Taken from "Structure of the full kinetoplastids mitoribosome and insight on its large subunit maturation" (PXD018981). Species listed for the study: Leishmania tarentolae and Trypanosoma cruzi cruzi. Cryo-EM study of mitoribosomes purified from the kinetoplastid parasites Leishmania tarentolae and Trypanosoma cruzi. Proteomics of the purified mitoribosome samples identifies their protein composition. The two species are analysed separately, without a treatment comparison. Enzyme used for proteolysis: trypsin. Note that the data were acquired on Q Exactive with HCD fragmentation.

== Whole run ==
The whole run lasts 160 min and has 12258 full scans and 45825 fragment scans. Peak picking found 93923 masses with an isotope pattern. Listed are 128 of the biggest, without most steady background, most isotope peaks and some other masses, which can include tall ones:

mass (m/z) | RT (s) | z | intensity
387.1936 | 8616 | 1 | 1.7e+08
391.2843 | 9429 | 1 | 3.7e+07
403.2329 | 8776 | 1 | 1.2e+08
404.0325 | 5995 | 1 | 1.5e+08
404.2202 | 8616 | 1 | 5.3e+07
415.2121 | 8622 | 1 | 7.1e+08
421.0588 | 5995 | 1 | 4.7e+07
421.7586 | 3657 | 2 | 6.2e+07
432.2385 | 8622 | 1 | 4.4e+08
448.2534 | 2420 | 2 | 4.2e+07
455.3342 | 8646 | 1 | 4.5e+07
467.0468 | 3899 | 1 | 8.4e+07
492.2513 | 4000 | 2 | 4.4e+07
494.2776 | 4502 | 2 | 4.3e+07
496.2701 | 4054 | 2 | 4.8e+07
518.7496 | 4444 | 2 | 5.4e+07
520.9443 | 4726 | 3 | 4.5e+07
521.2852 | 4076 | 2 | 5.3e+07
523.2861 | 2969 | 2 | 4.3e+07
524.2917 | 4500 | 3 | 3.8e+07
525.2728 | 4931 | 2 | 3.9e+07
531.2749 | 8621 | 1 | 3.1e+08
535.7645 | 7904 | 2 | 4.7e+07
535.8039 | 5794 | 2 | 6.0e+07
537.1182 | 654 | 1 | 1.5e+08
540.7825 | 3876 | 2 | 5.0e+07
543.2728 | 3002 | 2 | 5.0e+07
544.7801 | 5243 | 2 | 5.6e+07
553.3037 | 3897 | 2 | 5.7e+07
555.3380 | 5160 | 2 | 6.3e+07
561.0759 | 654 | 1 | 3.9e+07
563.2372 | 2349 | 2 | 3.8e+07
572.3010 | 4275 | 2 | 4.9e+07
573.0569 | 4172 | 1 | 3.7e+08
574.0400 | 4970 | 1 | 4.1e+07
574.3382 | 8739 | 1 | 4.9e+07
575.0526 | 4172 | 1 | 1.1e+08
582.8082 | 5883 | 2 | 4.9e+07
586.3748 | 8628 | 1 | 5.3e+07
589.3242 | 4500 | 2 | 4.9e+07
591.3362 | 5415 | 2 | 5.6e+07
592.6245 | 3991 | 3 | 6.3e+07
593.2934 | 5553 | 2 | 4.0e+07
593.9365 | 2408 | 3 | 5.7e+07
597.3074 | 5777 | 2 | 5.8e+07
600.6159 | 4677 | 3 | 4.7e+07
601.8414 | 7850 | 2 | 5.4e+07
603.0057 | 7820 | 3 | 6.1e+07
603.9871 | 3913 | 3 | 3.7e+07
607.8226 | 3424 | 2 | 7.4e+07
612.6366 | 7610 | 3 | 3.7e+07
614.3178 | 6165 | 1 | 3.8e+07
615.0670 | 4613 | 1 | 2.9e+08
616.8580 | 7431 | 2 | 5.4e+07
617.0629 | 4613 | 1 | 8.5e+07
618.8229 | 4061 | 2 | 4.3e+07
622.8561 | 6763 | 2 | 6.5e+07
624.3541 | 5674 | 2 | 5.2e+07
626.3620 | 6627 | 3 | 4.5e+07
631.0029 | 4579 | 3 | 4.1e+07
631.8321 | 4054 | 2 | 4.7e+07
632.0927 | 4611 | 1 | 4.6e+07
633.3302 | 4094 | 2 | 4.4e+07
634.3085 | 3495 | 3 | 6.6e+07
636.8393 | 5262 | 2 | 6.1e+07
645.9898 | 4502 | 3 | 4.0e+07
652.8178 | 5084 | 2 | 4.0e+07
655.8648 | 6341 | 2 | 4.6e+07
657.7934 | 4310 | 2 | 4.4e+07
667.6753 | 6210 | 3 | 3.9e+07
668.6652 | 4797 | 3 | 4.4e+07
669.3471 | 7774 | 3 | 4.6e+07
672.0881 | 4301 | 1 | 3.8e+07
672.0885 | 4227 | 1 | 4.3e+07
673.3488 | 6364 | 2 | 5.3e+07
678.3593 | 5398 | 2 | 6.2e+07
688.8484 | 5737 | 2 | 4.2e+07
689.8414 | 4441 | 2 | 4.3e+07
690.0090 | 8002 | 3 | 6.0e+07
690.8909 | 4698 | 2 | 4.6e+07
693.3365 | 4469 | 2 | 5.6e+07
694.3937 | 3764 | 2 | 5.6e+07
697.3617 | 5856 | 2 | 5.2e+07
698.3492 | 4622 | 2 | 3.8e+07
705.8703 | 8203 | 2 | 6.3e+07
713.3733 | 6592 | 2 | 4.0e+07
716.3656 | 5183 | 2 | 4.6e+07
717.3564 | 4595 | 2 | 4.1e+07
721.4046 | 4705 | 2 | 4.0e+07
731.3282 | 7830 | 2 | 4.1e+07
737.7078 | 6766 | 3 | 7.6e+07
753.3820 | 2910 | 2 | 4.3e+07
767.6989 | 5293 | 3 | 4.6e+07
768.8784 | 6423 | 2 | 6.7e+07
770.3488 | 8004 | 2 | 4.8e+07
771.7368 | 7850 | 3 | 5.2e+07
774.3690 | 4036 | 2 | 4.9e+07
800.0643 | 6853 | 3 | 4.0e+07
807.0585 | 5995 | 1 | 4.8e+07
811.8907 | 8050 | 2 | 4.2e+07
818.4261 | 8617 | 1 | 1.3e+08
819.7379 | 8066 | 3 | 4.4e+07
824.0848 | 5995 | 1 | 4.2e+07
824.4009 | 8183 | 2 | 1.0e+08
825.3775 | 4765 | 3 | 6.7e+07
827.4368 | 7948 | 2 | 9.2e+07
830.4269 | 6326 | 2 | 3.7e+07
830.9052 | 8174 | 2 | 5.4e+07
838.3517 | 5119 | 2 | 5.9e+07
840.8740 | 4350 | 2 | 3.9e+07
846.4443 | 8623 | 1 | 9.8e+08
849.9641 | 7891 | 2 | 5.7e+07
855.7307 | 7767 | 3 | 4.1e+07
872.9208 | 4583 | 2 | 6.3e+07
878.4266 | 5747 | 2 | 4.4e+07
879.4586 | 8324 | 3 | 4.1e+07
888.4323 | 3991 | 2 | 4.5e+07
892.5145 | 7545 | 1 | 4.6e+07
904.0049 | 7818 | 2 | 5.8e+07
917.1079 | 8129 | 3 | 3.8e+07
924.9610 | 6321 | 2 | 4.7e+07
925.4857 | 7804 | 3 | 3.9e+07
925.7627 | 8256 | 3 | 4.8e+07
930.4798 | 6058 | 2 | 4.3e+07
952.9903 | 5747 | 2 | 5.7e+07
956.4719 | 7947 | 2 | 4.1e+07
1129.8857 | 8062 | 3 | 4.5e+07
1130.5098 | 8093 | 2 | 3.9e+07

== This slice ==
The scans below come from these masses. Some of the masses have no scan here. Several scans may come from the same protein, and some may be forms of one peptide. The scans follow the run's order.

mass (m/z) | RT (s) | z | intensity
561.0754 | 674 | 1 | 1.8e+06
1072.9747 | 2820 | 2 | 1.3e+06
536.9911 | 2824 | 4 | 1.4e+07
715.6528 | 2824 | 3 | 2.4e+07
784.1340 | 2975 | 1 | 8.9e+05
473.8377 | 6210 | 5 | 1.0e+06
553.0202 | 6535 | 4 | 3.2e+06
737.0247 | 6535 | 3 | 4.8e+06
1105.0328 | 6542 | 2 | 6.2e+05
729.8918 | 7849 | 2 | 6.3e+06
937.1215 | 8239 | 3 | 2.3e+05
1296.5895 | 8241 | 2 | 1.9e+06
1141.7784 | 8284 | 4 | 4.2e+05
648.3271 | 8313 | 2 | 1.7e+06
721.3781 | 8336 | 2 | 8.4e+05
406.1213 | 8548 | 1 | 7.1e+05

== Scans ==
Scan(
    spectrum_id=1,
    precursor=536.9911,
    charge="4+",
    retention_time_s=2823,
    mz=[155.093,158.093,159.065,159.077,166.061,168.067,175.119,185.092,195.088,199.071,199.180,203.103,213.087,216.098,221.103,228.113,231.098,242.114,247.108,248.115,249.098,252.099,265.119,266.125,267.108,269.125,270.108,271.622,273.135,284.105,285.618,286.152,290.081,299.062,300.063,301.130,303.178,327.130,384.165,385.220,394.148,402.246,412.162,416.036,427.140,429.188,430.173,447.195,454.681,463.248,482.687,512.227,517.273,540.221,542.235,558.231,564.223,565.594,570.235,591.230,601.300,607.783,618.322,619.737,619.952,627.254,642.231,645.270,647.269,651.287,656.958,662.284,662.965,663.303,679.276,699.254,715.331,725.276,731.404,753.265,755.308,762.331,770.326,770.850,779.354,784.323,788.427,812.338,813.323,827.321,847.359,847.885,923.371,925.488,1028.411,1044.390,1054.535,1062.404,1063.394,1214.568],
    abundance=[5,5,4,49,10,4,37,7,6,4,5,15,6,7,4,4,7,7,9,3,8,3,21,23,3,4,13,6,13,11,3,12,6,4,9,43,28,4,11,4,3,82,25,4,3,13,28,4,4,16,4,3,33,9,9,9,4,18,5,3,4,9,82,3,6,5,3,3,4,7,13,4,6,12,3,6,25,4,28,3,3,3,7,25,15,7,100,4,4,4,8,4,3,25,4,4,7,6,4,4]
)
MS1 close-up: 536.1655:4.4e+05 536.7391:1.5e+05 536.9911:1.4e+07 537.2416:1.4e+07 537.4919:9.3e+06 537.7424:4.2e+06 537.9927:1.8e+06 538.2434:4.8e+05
Putative peptide: GTEYHQSQC[Carbamidomethyl]EHGITDVQR [99%]
From: Uncharacterized protein (LtaPh_2209500, A0A640KGX4)
Fragment annotation: y7 (788.427), y3 (402.246), y5 (618.322), b2 (159.077), int(YH) (301.130), y1 (175.119), y4 (517.273), y2 (303.178), int(EYH) (430.173), y6 (731.404), y12++ (715.331), int(EYH-H2O) (412.162), y8 (925.488), y13-NH3++ (770.850), int(HQ) (266.125), y14+++ (565.594), y8++ (463.248), int(TE-CO) (203.103), y13++ (779.354), int(YHQ) (429.188), int(YH-CO) (273.135), b3-H2O (270.108), y2-NH3 (286.152), y11-NH3++ (663.303), y10++ (607.783), int(EYHQ) (558.231), int(EH-H2O) (249.098), int(TE) (231.098), y9 (1054.535), int(QS) (216.098), int(C[Carbamidomethyl]E) (290.081), y15+++ (619.952), y16+++ (662.965), int(TE-H2O) (213.087), int(HG) (195.088), b5-H2O (570.235), y1-NH3 (158.093), y5-NH3 (601.300), y14++ (847.885), y10 (1214.568), y3-NH3 (385.220), int(C[Carbamidomethyl]EH) (427.140), int(EH) (267.108), b5-H2O++ (285.618), b13-H2O++ (755.308)

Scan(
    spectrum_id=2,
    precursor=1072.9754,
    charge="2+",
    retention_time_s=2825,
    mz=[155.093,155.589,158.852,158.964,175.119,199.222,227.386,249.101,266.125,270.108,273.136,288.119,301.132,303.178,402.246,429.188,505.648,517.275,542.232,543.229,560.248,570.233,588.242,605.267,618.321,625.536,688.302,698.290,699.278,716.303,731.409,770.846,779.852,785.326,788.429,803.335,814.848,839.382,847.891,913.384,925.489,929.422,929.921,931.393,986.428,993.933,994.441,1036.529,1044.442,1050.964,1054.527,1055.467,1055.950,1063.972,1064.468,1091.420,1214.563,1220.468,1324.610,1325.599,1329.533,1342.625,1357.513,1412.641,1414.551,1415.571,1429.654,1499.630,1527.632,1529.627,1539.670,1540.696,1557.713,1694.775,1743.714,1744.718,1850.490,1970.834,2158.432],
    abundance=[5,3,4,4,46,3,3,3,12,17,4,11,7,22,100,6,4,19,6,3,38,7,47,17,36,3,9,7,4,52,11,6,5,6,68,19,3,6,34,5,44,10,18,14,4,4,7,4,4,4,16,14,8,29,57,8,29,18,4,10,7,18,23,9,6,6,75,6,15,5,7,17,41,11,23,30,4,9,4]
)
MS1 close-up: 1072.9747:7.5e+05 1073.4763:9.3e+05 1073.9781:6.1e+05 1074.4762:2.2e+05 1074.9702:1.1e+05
The same neutral mass as scan 1, at another charge and at about the same time. The peaks in common include that scan's y4, y5, y6, y7, y8, y9, y10 and y14++.
Putative peptide: GTEYHQSQC[Carbamidomethyl]EHGITDVQR [99%]
From: Uncharacterized protein (LtaPh_2209500, A0A640KGX4)
Fragment annotation: y3 (402.246), y12 (1429.654), y7 (788.429), precursor-NH3++ (1064.468), b6 (716.303), b5 (588.242), y1 (175.119), y8 (925.489), y13 (1557.713), a5 (560.248), y5 (618.321), y14++ (847.891), b15 M+1 (1744.718), y10 (1214.563), precursor-H2O++ (1063.972), b15 (1743.714), y2 (303.178), y4 (517.275), b7 (803.335), y11 (1342.625), y15++ M+1 (929.921), b10 (1220.468), b3-H2O (270.108), y13-NH3 (1540.696), y9 (1054.527), b13 (1527.632), b8 (931.393), int(HQ) (266.125), y14 (1694.775), y6 (731.409), b3 (288.119), y15++ (929.422), y11-NH3 (1325.599), b17 (1970.834), b9 (1091.420), int(YH) (301.132), b5-H2O (570.233), y16++ M+1 (994.441), b6-H2O (698.290), b7-H2O (785.326), y14-NH3++ (839.382), a13 (1499.630), y13-NH3++ (770.846), b12 (1414.551), int(YHQ) (429.188), b8-H2O (913.384), y16++ (993.933), b6-NH3 (699.278), y9-H2O (1036.529), y11-H2O (1324.610), int(YH-CO) (273.136), b14++ (814.848)

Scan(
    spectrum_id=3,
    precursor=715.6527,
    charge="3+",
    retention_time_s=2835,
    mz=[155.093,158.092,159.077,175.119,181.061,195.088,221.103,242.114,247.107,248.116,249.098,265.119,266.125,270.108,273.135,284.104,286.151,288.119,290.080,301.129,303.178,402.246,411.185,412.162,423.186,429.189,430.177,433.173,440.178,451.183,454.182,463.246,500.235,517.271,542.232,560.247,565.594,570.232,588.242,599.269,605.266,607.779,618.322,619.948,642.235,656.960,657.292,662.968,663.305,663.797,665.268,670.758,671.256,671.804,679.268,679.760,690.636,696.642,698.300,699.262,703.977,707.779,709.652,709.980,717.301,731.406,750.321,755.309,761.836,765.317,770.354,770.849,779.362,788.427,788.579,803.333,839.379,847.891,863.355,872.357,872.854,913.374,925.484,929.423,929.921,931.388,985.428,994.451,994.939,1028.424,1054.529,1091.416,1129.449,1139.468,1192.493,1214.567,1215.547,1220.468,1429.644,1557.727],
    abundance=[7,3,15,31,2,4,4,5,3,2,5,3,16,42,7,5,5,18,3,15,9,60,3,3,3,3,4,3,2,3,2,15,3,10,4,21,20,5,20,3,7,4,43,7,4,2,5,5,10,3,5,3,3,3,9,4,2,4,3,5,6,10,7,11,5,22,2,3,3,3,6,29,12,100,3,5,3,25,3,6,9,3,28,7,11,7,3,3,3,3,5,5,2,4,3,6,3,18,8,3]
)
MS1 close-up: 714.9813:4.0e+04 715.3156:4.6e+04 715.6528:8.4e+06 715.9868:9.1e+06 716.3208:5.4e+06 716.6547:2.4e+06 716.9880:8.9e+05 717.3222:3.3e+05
Same neutral mass as scan 2, in a different charge state and at about the same time. The peaks in common include scan 2's y7, y8, y9, y10, y12, y13, y14++ and y15++.
Putative peptide: GTEYHQSQC[Carbamidomethyl]EHGITDVQR [99%]
From: Uncharacterized protein (LtaPh_2209500, A0A640KGX4)
Fragment annotation: y7 (788.427), y3 (402.246), y5 (618.322), b3-H2O (270.108), y1 (175.119), y13-NH3++ (770.849), y8 (925.484), y14++ (847.891), y6 (731.406), a5 (560.247), b5 (588.242), b10 (1220.468), b3 (288.119), int(HQ) (266.125), y8++ (463.246), int(YH) (301.129), b2 (159.077), y13++ (779.362), y15++ M+1 (929.921), precursor-NH3+++ (709.980), y4 (517.271), y11-NH3++ (663.305), b12++ (707.779), b15++ M+1 (872.854), b11++ (679.268), y2 (303.178), y12 (1429.644), y15++ (929.423), y15+++ (619.948), precursor-H2O+++ (709.652), b8 (931.388), int(YH-CO) (273.135), b15++ (872.357), y10 (1214.567), y13-H2O++ (770.354), y9 (1054.529), b7 (803.333), b5-H2O (570.232), y2-NH3 (286.151), y16+++ (662.968), b9 (1091.416), int(HG) (195.088), y17+++ (696.642), y10++ (607.779), y14-NH3++ (839.379), b6-H2O (698.300), y11++ (671.804), int(C[Carbamidomethyl]E) (290.080), a4 (423.186), b4 (451.183), b11-NH3++ M+1 (671.256), y1-NH3 (158.092), int(YHQ) (429.189), b8-H2O (913.374), b15-H2O++ (863.355), b13-H2O++ (755.309), b4-H2O (433.173), y13 (1557.727), y16-NH3++ (985.428), b11-NH3++ (670.758), y10-NH3++ (599.269)

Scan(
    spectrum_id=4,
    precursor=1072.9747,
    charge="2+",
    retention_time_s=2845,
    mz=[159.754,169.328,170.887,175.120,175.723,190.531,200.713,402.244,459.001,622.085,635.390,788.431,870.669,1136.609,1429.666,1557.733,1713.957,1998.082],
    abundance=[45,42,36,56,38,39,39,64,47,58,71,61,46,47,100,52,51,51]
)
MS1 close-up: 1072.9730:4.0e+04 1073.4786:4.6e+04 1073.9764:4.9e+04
The same neutral mass as scan 1, at another charge and at about the same time. Recurring here: that scan's y1, y3 and y7.
Putative peptide: GTEYHQSQC[Carbamidomethyl]EHGITDVQR [90%]
From: Uncharacterized protein (LtaPh_2209500, A0A640KGX4)
Fragment annotation: y12 (1429.666), y3 (402.244), y7 (788.431), y1 (175.120), y13 (1557.733)

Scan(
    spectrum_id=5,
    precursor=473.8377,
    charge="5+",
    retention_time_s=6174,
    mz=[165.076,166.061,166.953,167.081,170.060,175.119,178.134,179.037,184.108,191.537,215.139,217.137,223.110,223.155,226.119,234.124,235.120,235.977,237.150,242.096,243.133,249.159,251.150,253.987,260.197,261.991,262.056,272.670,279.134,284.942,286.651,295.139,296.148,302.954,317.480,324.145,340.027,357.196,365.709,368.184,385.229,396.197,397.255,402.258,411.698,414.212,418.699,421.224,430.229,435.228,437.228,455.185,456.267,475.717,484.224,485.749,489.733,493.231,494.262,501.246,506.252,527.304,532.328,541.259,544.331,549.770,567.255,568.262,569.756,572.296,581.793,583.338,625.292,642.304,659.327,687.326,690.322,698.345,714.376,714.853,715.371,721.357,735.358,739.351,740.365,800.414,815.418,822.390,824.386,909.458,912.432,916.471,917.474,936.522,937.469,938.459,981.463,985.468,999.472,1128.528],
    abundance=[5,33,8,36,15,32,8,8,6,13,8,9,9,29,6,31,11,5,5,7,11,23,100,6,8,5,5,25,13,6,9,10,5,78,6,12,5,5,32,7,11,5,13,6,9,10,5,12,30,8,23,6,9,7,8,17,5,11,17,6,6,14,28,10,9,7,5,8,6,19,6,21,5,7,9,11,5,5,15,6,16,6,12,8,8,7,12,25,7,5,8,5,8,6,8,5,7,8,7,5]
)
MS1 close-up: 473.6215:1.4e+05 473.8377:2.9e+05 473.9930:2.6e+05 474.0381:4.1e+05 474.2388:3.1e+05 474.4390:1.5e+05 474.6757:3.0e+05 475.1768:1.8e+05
Putative peptide: LHWSLYHPGASEQEWAAARR [99%]
From: Uncharacterized protein (LtaPh_2209500, A0A640KGX4)
Fragment annotation: b2 (251.150), y1 (175.119), y6++ (365.709), y7++ (430.229), a2 (223.155), y5++ (272.670), b3 (437.228), y8-NH3++ (485.749), y8++ (494.262), y5-NH3 (527.304), y7-H2O++ (421.224), y3-NH3 (385.229), int(LYH) (414.212), y4-NH3 (456.267), y5 (544.331), b7 (937.469), y9-H2O++ (549.770), b6 (800.414), b4-H2O (506.252), int(PGA) (226.119), y3 (402.258), int(SLYH) (501.246), y13++ (714.853), b10++ (581.793), y6-NH3++ (357.196), y4++ (237.150)
Probably mixed in: QMLETTMWHLK/3 at m/z 473.24, with y2 (260.197), y3 (397.255), y4 (583.338), y5 (714.376), y6 (815.418), y7 (916.471)

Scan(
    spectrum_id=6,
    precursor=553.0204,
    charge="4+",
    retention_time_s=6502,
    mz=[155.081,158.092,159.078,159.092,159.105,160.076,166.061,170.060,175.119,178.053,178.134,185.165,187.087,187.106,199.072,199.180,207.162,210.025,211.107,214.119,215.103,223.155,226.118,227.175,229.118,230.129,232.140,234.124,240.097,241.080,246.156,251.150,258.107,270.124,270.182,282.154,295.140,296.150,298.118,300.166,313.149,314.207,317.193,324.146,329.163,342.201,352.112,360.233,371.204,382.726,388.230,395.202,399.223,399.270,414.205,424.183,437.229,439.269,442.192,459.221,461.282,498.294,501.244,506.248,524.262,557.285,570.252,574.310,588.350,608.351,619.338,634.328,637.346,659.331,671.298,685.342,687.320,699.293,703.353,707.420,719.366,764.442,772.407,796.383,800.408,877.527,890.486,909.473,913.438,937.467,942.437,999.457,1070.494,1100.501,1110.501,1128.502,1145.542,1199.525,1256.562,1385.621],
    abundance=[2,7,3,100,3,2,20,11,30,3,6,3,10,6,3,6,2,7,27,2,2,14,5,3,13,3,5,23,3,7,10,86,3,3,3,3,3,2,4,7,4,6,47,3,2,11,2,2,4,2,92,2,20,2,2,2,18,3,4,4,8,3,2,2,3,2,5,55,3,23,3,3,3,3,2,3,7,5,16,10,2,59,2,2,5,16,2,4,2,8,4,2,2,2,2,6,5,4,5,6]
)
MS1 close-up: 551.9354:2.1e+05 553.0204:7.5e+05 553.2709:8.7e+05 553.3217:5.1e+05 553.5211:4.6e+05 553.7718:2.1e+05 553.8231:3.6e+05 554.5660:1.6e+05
Against scan 5, the neutral mass is about 156.10 Da lighter. The peaks in common include scan 5's b2, b3, b6, b7 and y1. Shifted by that mass: scan 5's y3 to 246.156 (y2 here), y5 to 388.230 (y4 here).
Putative peptide: LHWSLYHPGASEQEWAAAR [99%]
From: Uncharacterized protein (LtaPh_2209500, A0A640KGX4)
Fragment annotation: W immonium (159.092), y4 (388.230), b2 (251.150), y5 (574.310), y3 (317.193), y1 (175.119), b3 (437.229), y6 (703.353), a2 (223.155), y2 (246.156), b7 (937.467), y1-NH3 (158.092), y3-NH3 (300.166), int(PGASEQ) (570.252), b6 (800.408), int(PGA) (226.118), a7 (909.473), int(PGASE) (442.192), y8-H2O (942.437), int(PGAS) (313.149), y4-NH3 (371.204), int(HW) (324.146), int(EQ-H2O) (240.097), b4 (524.262), y6-H2O (685.342), b5-H2O (619.338), int(EQ) (258.107), b5 (637.346), int(PG) (155.081), int(AAA) (214.119), b4-H2O (506.248), int(HW-CO) (296.150), int(SLYH) (501.244), y5-NH3 (557.285), int(WAA) (329.163)

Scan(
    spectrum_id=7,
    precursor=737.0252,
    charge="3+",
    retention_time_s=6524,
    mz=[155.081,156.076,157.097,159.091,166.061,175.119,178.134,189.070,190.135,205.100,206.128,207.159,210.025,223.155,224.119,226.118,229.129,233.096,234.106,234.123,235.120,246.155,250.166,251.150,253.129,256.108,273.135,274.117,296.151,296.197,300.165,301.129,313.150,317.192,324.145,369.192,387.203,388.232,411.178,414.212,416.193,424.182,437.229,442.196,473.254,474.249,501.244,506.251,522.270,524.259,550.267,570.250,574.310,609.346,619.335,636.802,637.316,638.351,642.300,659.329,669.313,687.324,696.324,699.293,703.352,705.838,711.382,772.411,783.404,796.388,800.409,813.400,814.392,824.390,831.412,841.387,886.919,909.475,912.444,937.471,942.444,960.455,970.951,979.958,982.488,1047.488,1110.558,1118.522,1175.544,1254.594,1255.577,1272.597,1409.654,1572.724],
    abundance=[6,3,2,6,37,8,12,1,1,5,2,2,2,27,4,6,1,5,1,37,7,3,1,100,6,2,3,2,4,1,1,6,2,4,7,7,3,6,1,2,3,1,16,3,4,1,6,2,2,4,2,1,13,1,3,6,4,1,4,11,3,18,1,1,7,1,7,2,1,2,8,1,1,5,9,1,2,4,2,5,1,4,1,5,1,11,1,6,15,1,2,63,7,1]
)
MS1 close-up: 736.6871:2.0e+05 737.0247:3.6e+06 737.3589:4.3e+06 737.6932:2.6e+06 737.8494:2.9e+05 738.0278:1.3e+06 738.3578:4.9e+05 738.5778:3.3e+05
Same neutral mass as scan 6, in a different charge state and at about the same time. The peaks in common include scan 6's b6, b7, y1, y2, y3, y4, y5 and y6.
Putative peptide: LHWSLYHPGASEQEWAAAR [99%]
From: Uncharacterized protein (LtaPh_2209500, A0A640KGX4)
Fragment annotation: b2 (251.150), y12 (1272.597), a2 (223.155), b3 (437.229), y11 (1175.544), y5 (574.310), y9 (1047.488), y7 (831.412), y1 (175.119), b6 (800.409), int(HW) (324.145), y6 (703.352), y13 (1409.654), int(HP) (235.120), int(WSL-H2O) (369.192), int(SLYH) (501.244), int(PG) (155.081), y12++ (636.802), y10 (1118.522), W immonium (159.091), int(YH) (301.129), y4 (388.232), int(PGA) (226.118), y17++ (979.958), b7 (937.471), y3 (317.192), int(HW-CO) (296.151), y8 (960.455), a7 (909.475), b4 (524.259), b5-H2O (619.335), int(YH-CO) (273.135), int(WSL) (387.203), int(PGASE) (442.196), y2 (246.155), int(WS-H2O) (256.108), b4-H2O (506.251), int(LYH) (414.212), a6 (772.411), y16++ (886.919), y12-NH3 (1255.577), int(WSLY) (550.267), int(WS) (274.117), int(PGAS) (313.150), y13-H2O++ (696.324), y2-NH3 (229.129), y8-H2O (942.444), y7-NH3 (814.392), int(HWS) (411.178), y7-H2O (813.400), y12-H2O (1254.594), y3-NH3 (300.165), int(PGASEQ) (570.250), y14 (1572.724), y17-H2O++ (970.951)

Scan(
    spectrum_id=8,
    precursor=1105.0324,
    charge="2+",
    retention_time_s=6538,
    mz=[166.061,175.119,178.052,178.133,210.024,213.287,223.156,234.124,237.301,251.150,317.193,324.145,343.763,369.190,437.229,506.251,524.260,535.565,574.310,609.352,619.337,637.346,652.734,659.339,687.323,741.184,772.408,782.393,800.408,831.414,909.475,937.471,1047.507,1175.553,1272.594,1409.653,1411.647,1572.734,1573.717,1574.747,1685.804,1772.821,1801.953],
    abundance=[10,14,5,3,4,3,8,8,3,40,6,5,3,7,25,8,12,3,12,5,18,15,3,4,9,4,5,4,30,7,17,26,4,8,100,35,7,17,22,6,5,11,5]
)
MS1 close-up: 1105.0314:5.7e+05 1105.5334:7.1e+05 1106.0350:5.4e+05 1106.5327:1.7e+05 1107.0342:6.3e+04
The same neutral mass as scan 6, in a different charge state. Recurring here: scan 6's b3, b4, b5, b6, b7, y1, y3 and y5.
Putative peptide: LHWSLYHPGASEQEWAAAR [99%]
From: Uncharacterized protein (LtaPh_2209500, A0A640KGX4)
Fragment annotation: y12 (1272.594), b2 (251.150), y13 (1409.653), b6 (800.408), b7 (937.471), b3 (437.229), b5-H2O (619.337), a7 (909.475), b5 (637.346), y1 (175.119), y5 (574.310), b4 (524.260), y16 (1772.821), y11 (1175.553), a2 (223.156), b4-H2O (506.251), y7 (831.414), y3 (317.193), y15 (1685.804), a5 (609.352), int(HW) (324.145), b6-H2O (782.393)

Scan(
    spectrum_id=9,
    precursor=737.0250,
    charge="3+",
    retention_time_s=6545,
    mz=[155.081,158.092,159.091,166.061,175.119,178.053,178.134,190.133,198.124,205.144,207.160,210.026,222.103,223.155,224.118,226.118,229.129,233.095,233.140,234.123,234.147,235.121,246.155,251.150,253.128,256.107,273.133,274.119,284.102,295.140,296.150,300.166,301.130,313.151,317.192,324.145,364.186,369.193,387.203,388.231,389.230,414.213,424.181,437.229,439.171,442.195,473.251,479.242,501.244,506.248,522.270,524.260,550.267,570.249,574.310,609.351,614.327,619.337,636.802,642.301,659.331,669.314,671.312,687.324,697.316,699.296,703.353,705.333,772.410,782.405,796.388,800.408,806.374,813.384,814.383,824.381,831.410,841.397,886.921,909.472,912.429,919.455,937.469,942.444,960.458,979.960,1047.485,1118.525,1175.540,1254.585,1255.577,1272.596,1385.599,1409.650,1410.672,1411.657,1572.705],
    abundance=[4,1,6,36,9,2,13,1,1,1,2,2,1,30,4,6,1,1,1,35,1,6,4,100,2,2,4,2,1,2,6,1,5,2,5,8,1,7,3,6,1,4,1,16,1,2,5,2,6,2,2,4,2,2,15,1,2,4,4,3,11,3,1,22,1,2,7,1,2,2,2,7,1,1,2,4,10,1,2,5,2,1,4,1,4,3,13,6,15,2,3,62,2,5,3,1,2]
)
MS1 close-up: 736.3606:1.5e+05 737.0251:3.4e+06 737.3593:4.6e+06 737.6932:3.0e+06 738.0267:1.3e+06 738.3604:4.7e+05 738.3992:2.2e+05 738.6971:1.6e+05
Same precursor as scan 7 and at about the same time. The peaks in common include scan 7's y10, y11, y12, y12++, y13, y14, y16++ and y17++.
Putative peptide: LHWSLYHPGASEQEWAAAR [99%]
From: Uncharacterized protein (LtaPh_2209500, A0A640KGX4)
Fragment annotation: b2 (251.150), y12 (1272.596), a2 (223.155), b3 (437.229), y5 (574.310), y11 (1175.540), y9 (1047.485), y7 (831.410), y1 (175.119), int(HW) (324.145), b6 (800.408), int(WSL-H2O) (369.193), y6 (703.353), y10 (1118.525), int(HP) (235.121), y4 (388.231), int(HW-CO) (296.150), int(PGA) (226.118), W immonium (159.091), int(SLYH) (501.244), int(YH) (301.130), y13 (1409.650), y3 (317.192), a7 (909.472), y8 (960.458), int(PG) (155.081), b7 (937.469), y12++ (636.802), b5-H2O (619.337), b4 (524.260), int(YH-CO) (273.133), y2 (246.155), int(LYH) (414.213), y17++ (979.960), int(WSL) (387.203), y12-NH3 (1255.577), int(WS) (274.119), int(PGASE) (442.195), int(WS-H2O) (256.107), a6 (772.410), b4-H2O (506.248), b6-H2O (782.405), y12-H2O (1254.585), y16++ (886.921), y7-NH3 (814.383), int(WSLY) (550.267), int(PGASEQ) (570.249), int(PGAS) (313.151), y14 (1572.705), y13++ (705.333), y2-NH3 (229.129), y3-NH3 (300.166), int(SLY) (364.186), b7-H2O (919.455), y1-NH3 (158.092), y8-H2O (942.444), b2-H2O (233.140)

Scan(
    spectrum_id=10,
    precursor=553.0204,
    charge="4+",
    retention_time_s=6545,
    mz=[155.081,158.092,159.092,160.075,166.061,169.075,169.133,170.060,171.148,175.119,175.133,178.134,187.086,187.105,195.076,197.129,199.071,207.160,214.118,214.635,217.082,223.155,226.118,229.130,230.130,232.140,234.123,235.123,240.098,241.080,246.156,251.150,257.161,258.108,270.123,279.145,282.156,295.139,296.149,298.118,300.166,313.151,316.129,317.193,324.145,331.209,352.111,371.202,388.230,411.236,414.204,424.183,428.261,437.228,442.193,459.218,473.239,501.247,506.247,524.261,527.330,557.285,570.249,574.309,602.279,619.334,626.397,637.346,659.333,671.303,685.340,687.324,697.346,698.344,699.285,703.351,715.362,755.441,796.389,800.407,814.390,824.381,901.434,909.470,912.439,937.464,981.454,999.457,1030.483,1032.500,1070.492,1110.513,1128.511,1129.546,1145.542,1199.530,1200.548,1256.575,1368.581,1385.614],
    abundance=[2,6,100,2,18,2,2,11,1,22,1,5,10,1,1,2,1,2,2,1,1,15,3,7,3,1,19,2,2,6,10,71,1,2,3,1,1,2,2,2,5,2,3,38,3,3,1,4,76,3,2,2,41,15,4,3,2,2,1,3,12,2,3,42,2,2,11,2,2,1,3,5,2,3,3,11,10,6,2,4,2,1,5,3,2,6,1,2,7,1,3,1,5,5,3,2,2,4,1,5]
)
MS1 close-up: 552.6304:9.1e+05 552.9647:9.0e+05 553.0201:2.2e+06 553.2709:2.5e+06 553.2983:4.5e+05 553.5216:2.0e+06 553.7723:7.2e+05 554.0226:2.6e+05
Same precursor as scan 6. The peaks in common include scan 6's b6, b7, y1, y2, y3, y4, y5 and y6.
Putative peptide: LHWSLYHPGASEQEWAAAR [99%]
From: Uncharacterized protein (LtaPh_2209500, A0A640KGX4)
Fragment annotation: W immonium (159.092), y4 (388.230), b2 (251.150), y5 (574.309), y3 (317.193), y1 (175.119), b3 (437.228), a2 (223.155), y6 (703.351), y2 (246.156), y2-NH3 (229.130), y1-NH3 (158.092), b7 (937.464), y3-NH3 (300.166), b6 (800.407), int(PGASE) (442.193), y4-NH3 (371.202), int(PGA) (226.118), int(PGASEQ) (570.249), y6-H2O (685.340), int(EW) (316.129), int(HW) (324.145), a7 (909.470), b4 (524.261), int(PG) (155.081), int(EQ-H2O) (240.098), b5 (637.346), int(EQ) (258.108), int(PGAS) (313.151), int(EW-H2O) (298.118), int(HW-CO) (296.149), int(SLYH) (501.247), b5-H2O (619.334), y7-NH3 (814.390), int(AAA) (214.118), y5-NH3 (557.285), b4-H2O (506.247), y5-NH3++ (279.145), int(SE-H2O) (199.071), int(SE) (217.082)

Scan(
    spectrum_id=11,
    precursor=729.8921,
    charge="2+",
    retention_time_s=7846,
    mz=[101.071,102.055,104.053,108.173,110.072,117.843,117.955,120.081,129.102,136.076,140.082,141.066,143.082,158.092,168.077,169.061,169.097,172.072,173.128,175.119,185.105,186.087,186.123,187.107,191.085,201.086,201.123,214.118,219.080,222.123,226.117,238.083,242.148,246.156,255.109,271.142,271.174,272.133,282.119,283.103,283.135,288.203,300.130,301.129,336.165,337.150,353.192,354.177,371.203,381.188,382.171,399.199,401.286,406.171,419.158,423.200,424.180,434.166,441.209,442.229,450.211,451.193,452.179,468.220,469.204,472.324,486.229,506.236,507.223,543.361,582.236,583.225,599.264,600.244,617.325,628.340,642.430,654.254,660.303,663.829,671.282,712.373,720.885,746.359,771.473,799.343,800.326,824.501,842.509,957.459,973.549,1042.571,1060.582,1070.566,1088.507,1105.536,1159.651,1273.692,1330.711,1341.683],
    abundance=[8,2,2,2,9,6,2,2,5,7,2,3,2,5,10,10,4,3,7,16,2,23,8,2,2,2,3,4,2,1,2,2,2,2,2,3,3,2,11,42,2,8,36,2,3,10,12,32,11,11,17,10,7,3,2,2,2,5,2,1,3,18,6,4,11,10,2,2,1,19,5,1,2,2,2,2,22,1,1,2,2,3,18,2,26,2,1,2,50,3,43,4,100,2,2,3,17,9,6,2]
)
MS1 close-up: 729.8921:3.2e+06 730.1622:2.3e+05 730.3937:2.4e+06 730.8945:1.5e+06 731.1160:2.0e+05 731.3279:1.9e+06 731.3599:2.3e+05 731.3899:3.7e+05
Putative peptide: QGNVSMAEVAAILR [99%]
From: Uncharacterized protein (LtaPh_2209500, A0A640KGX4)
Fragment annotation: y10 (1060.582), y8 (842.509), y9 (973.549), b3-NH3 (283.103), b3 (300.130), y7 (771.473), b2 (186.087), y6 (642.430), y5 (543.361), precursor-H2O++ (720.885), y11 (1159.651), b4-NH3 (382.171), y1 (175.119), a4 (371.203), b5-NH3 (469.204), b3-H2O (282.119), b4-H2O (381.188), b2-H2O (168.077), b2-NH3 (169.061), y4 (472.324), b4 (399.199), y12 (1273.692), y2 (288.203), a1 (101.071), int(NV-CO) (186.123), y3 (401.286), y13 (1330.711), a2 (158.092), y10-H2O (1042.571), b5-H2O (468.220), int(VS-H2O) (169.097), int(NV) (214.118), int(GN) (172.072), int(GNV) (271.142), y2-NH3 (271.174), b7-NH3 (671.282), int(VS) (187.107), b6-NH3 (600.244), int(SM-CO) (191.085), int(SM) (219.080), b5 (486.229), b6-H2O (599.264), int(AA) (143.082), E immonium (102.055), M immonium (104.053), int(SMAE) (419.158), int(VAA) (242.148), b8-H2O (799.343), y12-H2O++ (628.340), a3 (272.133), int(AE) (201.086), y8-H2O (824.501), b8-NH3 (800.326)

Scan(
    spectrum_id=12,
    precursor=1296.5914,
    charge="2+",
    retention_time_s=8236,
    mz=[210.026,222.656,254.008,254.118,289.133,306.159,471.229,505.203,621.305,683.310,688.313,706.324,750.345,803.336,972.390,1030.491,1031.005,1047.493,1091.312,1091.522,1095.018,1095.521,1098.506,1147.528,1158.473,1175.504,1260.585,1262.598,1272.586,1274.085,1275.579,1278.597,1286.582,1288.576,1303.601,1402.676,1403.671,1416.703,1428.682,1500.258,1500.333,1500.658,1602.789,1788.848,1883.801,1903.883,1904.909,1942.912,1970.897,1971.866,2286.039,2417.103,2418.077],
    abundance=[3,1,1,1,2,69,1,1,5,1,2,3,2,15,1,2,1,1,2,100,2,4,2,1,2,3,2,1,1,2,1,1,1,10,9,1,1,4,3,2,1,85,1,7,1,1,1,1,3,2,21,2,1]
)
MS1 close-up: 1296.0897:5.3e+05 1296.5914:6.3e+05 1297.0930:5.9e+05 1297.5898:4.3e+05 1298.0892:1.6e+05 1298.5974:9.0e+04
Putative peptide: AMAEERDWWLPDPMLEVTDMR at M+1 [99%]
From: Uncharacterized protein (LtaPh_2209500, A0A640KGX4)
Fragment annotation: y9 (1091.522), b12 (1500.658), y2 (306.159), b19 (2286.039), b7 (803.336), b10 (1288.576), y11 (1303.601), y14 (1788.848), y5 (621.305), y17++ M+1 (1095.521), y12 (1416.703), b9 (1175.504), b16 (1970.897), y16++ (1030.491), y17++ (1095.018), b6 (688.313), y2-NH3 (289.133), y20++ (1260.585), b9-NH3 (1158.473), b20 (2417.103), y6 (750.345), y13 (1602.789), y11-NH3 (1286.582), b8-NH3 (972.390), y15 (1903.883), int(PMLE) (471.229), int(PDPMLE) (683.310), y4-NH3 (505.203)

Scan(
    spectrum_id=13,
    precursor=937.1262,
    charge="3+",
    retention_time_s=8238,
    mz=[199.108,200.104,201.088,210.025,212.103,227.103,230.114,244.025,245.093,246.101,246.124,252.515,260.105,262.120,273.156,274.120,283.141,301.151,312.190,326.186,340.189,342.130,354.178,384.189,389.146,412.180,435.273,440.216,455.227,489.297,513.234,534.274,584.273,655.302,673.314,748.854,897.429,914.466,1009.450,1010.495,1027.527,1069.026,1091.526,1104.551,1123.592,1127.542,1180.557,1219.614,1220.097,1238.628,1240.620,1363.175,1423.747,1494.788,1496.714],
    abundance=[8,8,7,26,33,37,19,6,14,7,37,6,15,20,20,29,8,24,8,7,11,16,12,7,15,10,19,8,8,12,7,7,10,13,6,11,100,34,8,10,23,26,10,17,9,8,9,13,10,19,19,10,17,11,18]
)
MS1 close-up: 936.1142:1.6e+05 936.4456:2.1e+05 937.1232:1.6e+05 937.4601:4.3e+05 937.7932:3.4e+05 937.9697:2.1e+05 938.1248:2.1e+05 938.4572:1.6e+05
Putative peptide: ATGAATEAPLEGDMAGKDLIPFCDFLR [90%]
From: Uncharacterized protein (LtaPh_2209500, A0A640KGX4)
Fragment annotation: y7 (897.429), b3-H2O (212.103), y19++ (1069.026), b4 (301.151), a4 (273.156), y3 (435.273), y10 (1238.628), b3 (230.114), y20++ (1104.551), y12 (1423.747), int(MAG) (260.105), y22++ (1219.614), b8-H2O (655.302), b5-H2O (354.178), int(PLE) (340.189), y13 (1494.788), b7-H2O (584.273), y8 (1010.495), y9 (1123.592), y7-H2O++ (440.216), b6-H2O (455.227), int(GAA) (200.104), b4-H2O (283.141), int(EA) (201.088), b8 (673.314)

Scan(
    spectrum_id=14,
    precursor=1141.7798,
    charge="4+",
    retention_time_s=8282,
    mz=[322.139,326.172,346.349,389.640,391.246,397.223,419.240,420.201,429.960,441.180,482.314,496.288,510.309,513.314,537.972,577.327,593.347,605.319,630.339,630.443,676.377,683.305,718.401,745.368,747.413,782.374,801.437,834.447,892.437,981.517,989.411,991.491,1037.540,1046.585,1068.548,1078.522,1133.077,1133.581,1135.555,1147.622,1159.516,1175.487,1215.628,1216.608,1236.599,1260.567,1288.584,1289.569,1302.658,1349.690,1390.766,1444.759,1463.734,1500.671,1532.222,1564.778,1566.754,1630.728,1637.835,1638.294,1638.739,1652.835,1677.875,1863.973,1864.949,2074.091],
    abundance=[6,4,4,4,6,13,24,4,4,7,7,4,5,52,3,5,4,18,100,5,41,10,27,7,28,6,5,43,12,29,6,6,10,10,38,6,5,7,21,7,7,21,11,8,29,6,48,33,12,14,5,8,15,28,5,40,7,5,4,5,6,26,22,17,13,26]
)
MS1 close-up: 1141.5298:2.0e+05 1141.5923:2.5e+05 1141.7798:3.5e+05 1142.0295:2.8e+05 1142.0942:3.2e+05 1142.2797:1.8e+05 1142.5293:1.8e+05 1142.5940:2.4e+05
Putative peptide: AMAEERDWWLPDPMLEVTDMRTDNASAQSFSFSAYPAVAR at M+2 [90%]
From: Uncharacterized protein (LtaPh_2209500, A0A640KGX4)
Fragment annotation: y5 (513.314), b10 (1288.584), y8 (834.447), y6 (676.377), y10 (1068.548), y9 (981.517), y7 (747.413), b12 (1500.671), b9 (1175.487), int(WLP) (397.223), y12 (1302.658), y11 (1215.628), int(PDPMLE) (683.305), int(PDPM) (441.180), int(SFS) (322.139), b8 (989.411), b28++ (1630.728), y5-NH3 (496.288), int(LPD) (326.172)

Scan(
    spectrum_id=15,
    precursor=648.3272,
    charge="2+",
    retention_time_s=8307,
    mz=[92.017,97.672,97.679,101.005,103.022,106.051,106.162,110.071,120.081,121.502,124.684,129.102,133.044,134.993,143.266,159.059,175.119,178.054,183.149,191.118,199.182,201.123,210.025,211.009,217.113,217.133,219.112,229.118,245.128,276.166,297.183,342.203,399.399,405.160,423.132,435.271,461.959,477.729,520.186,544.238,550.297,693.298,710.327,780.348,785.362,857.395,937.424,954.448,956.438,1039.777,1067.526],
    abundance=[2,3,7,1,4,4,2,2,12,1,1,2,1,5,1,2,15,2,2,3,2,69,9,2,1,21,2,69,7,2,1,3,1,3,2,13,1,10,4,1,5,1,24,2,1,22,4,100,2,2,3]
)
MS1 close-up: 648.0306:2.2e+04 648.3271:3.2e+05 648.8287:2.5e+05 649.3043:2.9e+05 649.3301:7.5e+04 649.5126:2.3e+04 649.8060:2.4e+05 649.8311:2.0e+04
Putative peptide: DLIPFC[Carbamidomethyl]DFLR [99%]
From: Uncharacterized protein (LtaPh_2209500, A0A640KGX4)
Fragment annotation: y7 (954.448), b2 (229.118), a2 (201.123), y5 (710.327), y6 (857.395), int(PF-CO) (217.133), y1 (175.119), y3 (435.271), F immonium (120.081), y7++ (477.729), int(PF) (245.128), y4 (550.297), y7-NH3 (937.424), int(PFC[Carbamidomethyl]D) (520.186), y8 (1067.526), int(PFC[Carbamidomethyl]) (405.160), b3 (342.203), int(FC[Carbamidomethyl]D) (423.132), C(cam) immonium (133.044), y5-NH3 (693.298)

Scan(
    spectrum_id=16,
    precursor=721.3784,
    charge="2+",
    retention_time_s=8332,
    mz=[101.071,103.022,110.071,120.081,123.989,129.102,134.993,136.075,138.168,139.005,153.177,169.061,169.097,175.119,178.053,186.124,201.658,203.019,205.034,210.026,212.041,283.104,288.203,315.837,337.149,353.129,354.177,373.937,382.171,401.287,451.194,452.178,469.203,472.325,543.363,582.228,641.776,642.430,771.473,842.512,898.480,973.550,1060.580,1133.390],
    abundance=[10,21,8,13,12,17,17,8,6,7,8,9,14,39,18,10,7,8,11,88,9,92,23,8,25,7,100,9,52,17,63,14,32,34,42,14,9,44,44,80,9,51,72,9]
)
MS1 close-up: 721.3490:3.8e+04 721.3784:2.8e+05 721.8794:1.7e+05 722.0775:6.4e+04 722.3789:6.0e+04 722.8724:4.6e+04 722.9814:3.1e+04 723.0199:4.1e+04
Relative to scan 11, the neutral mass is about 17.03 Da lighter. Shared peaks include scan 11's y3, y4, y5, y6, y7, y8, y9 and y10. Shifted by that mass: that scan's b2 to 169.061, b3 to 283.104, b4 to 382.171, b5 to 469.203.
Putative peptide: [Gln->pyro-Glu]-QGNVSMAEVAAILR [99%]
From: Uncharacterized protein (LtaPh_2209500, A0A640KGX4)
Fragment annotation: a4 (354.177), b3 (283.104), y8 (842.512), y10 (1060.580), b5-H2O (451.194), b4 (382.171), y9 (973.550), y6 (642.430), y7 (771.473), y5 (543.363), y1 (175.119), y4 (472.325), b5 (469.203), y2 (288.203), y3 (401.287), b6-H2O (582.228), b5-NH3 (452.178), Q immonium (101.071), b2 (169.061)

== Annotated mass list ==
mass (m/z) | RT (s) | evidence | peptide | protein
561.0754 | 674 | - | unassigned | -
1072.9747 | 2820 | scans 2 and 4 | GTEYHQSQC[Carbamidomethyl]EHGITDVQR | Uncharacterized protein (A0A640KGX4)
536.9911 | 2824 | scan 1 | GTEYHQSQC[Carbamidomethyl]EHGITDVQR | Uncharacterized protein (A0A640KGX4)
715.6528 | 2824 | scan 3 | GTEYHQSQC[Carbamidomethyl]EHGITDVQR | Uncharacterized protein (A0A640KGX4)
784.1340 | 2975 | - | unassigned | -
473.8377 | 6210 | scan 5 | LHWSLYHPGASEQEWAAARR | Uncharacterized protein (A0A640KGX4)
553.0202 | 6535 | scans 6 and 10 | LHWSLYHPGASEQEWAAAR | Uncharacterized protein (A0A640KGX4)
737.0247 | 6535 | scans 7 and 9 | LHWSLYHPGASEQEWAAAR | Uncharacterized protein (A0A640KGX4)
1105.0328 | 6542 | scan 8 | LHWSLYHPGASEQEWAAAR | Uncharacterized protein (A0A640KGX4)
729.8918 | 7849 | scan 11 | QGNVSMAEVAAILR | Uncharacterized protein (A0A640KGX4)
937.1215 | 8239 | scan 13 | ATGAATEAPLEGDMAGKDLIPFCDFLR | Uncharacterized protein (A0A640KGX4)
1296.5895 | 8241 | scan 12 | AMAEERDWWLPDPMLEVTDMR at M+1 | Uncharacterized protein (A0A640KGX4)
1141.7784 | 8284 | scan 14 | AMAEERDWWLPDPMLEVTDMRTDNASAQSFSFSAYPAVAR at M+2 | Uncharacterized protein (A0A640KGX4)
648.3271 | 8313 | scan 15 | DLIPFC[Carbamidomethyl]DFLR | Uncharacterized protein (A0A640KGX4)
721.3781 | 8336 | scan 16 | [Gln->pyro-Glu]-QGNVSMAEVAAILR | Uncharacterized protein (A0A640KGX4)
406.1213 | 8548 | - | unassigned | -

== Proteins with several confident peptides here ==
- Scans 1, 2, 3, 4, 5, 6, 7, 8, 9, 10, 11, 12, 13, 14, 15 and 16: 8 peptides of Uncharacterized protein (LtaPh_2209500, A0A640KGX4). These scans cover residues 860-886, 907-938, 946-965 and 971-1010 of its 1214 residues.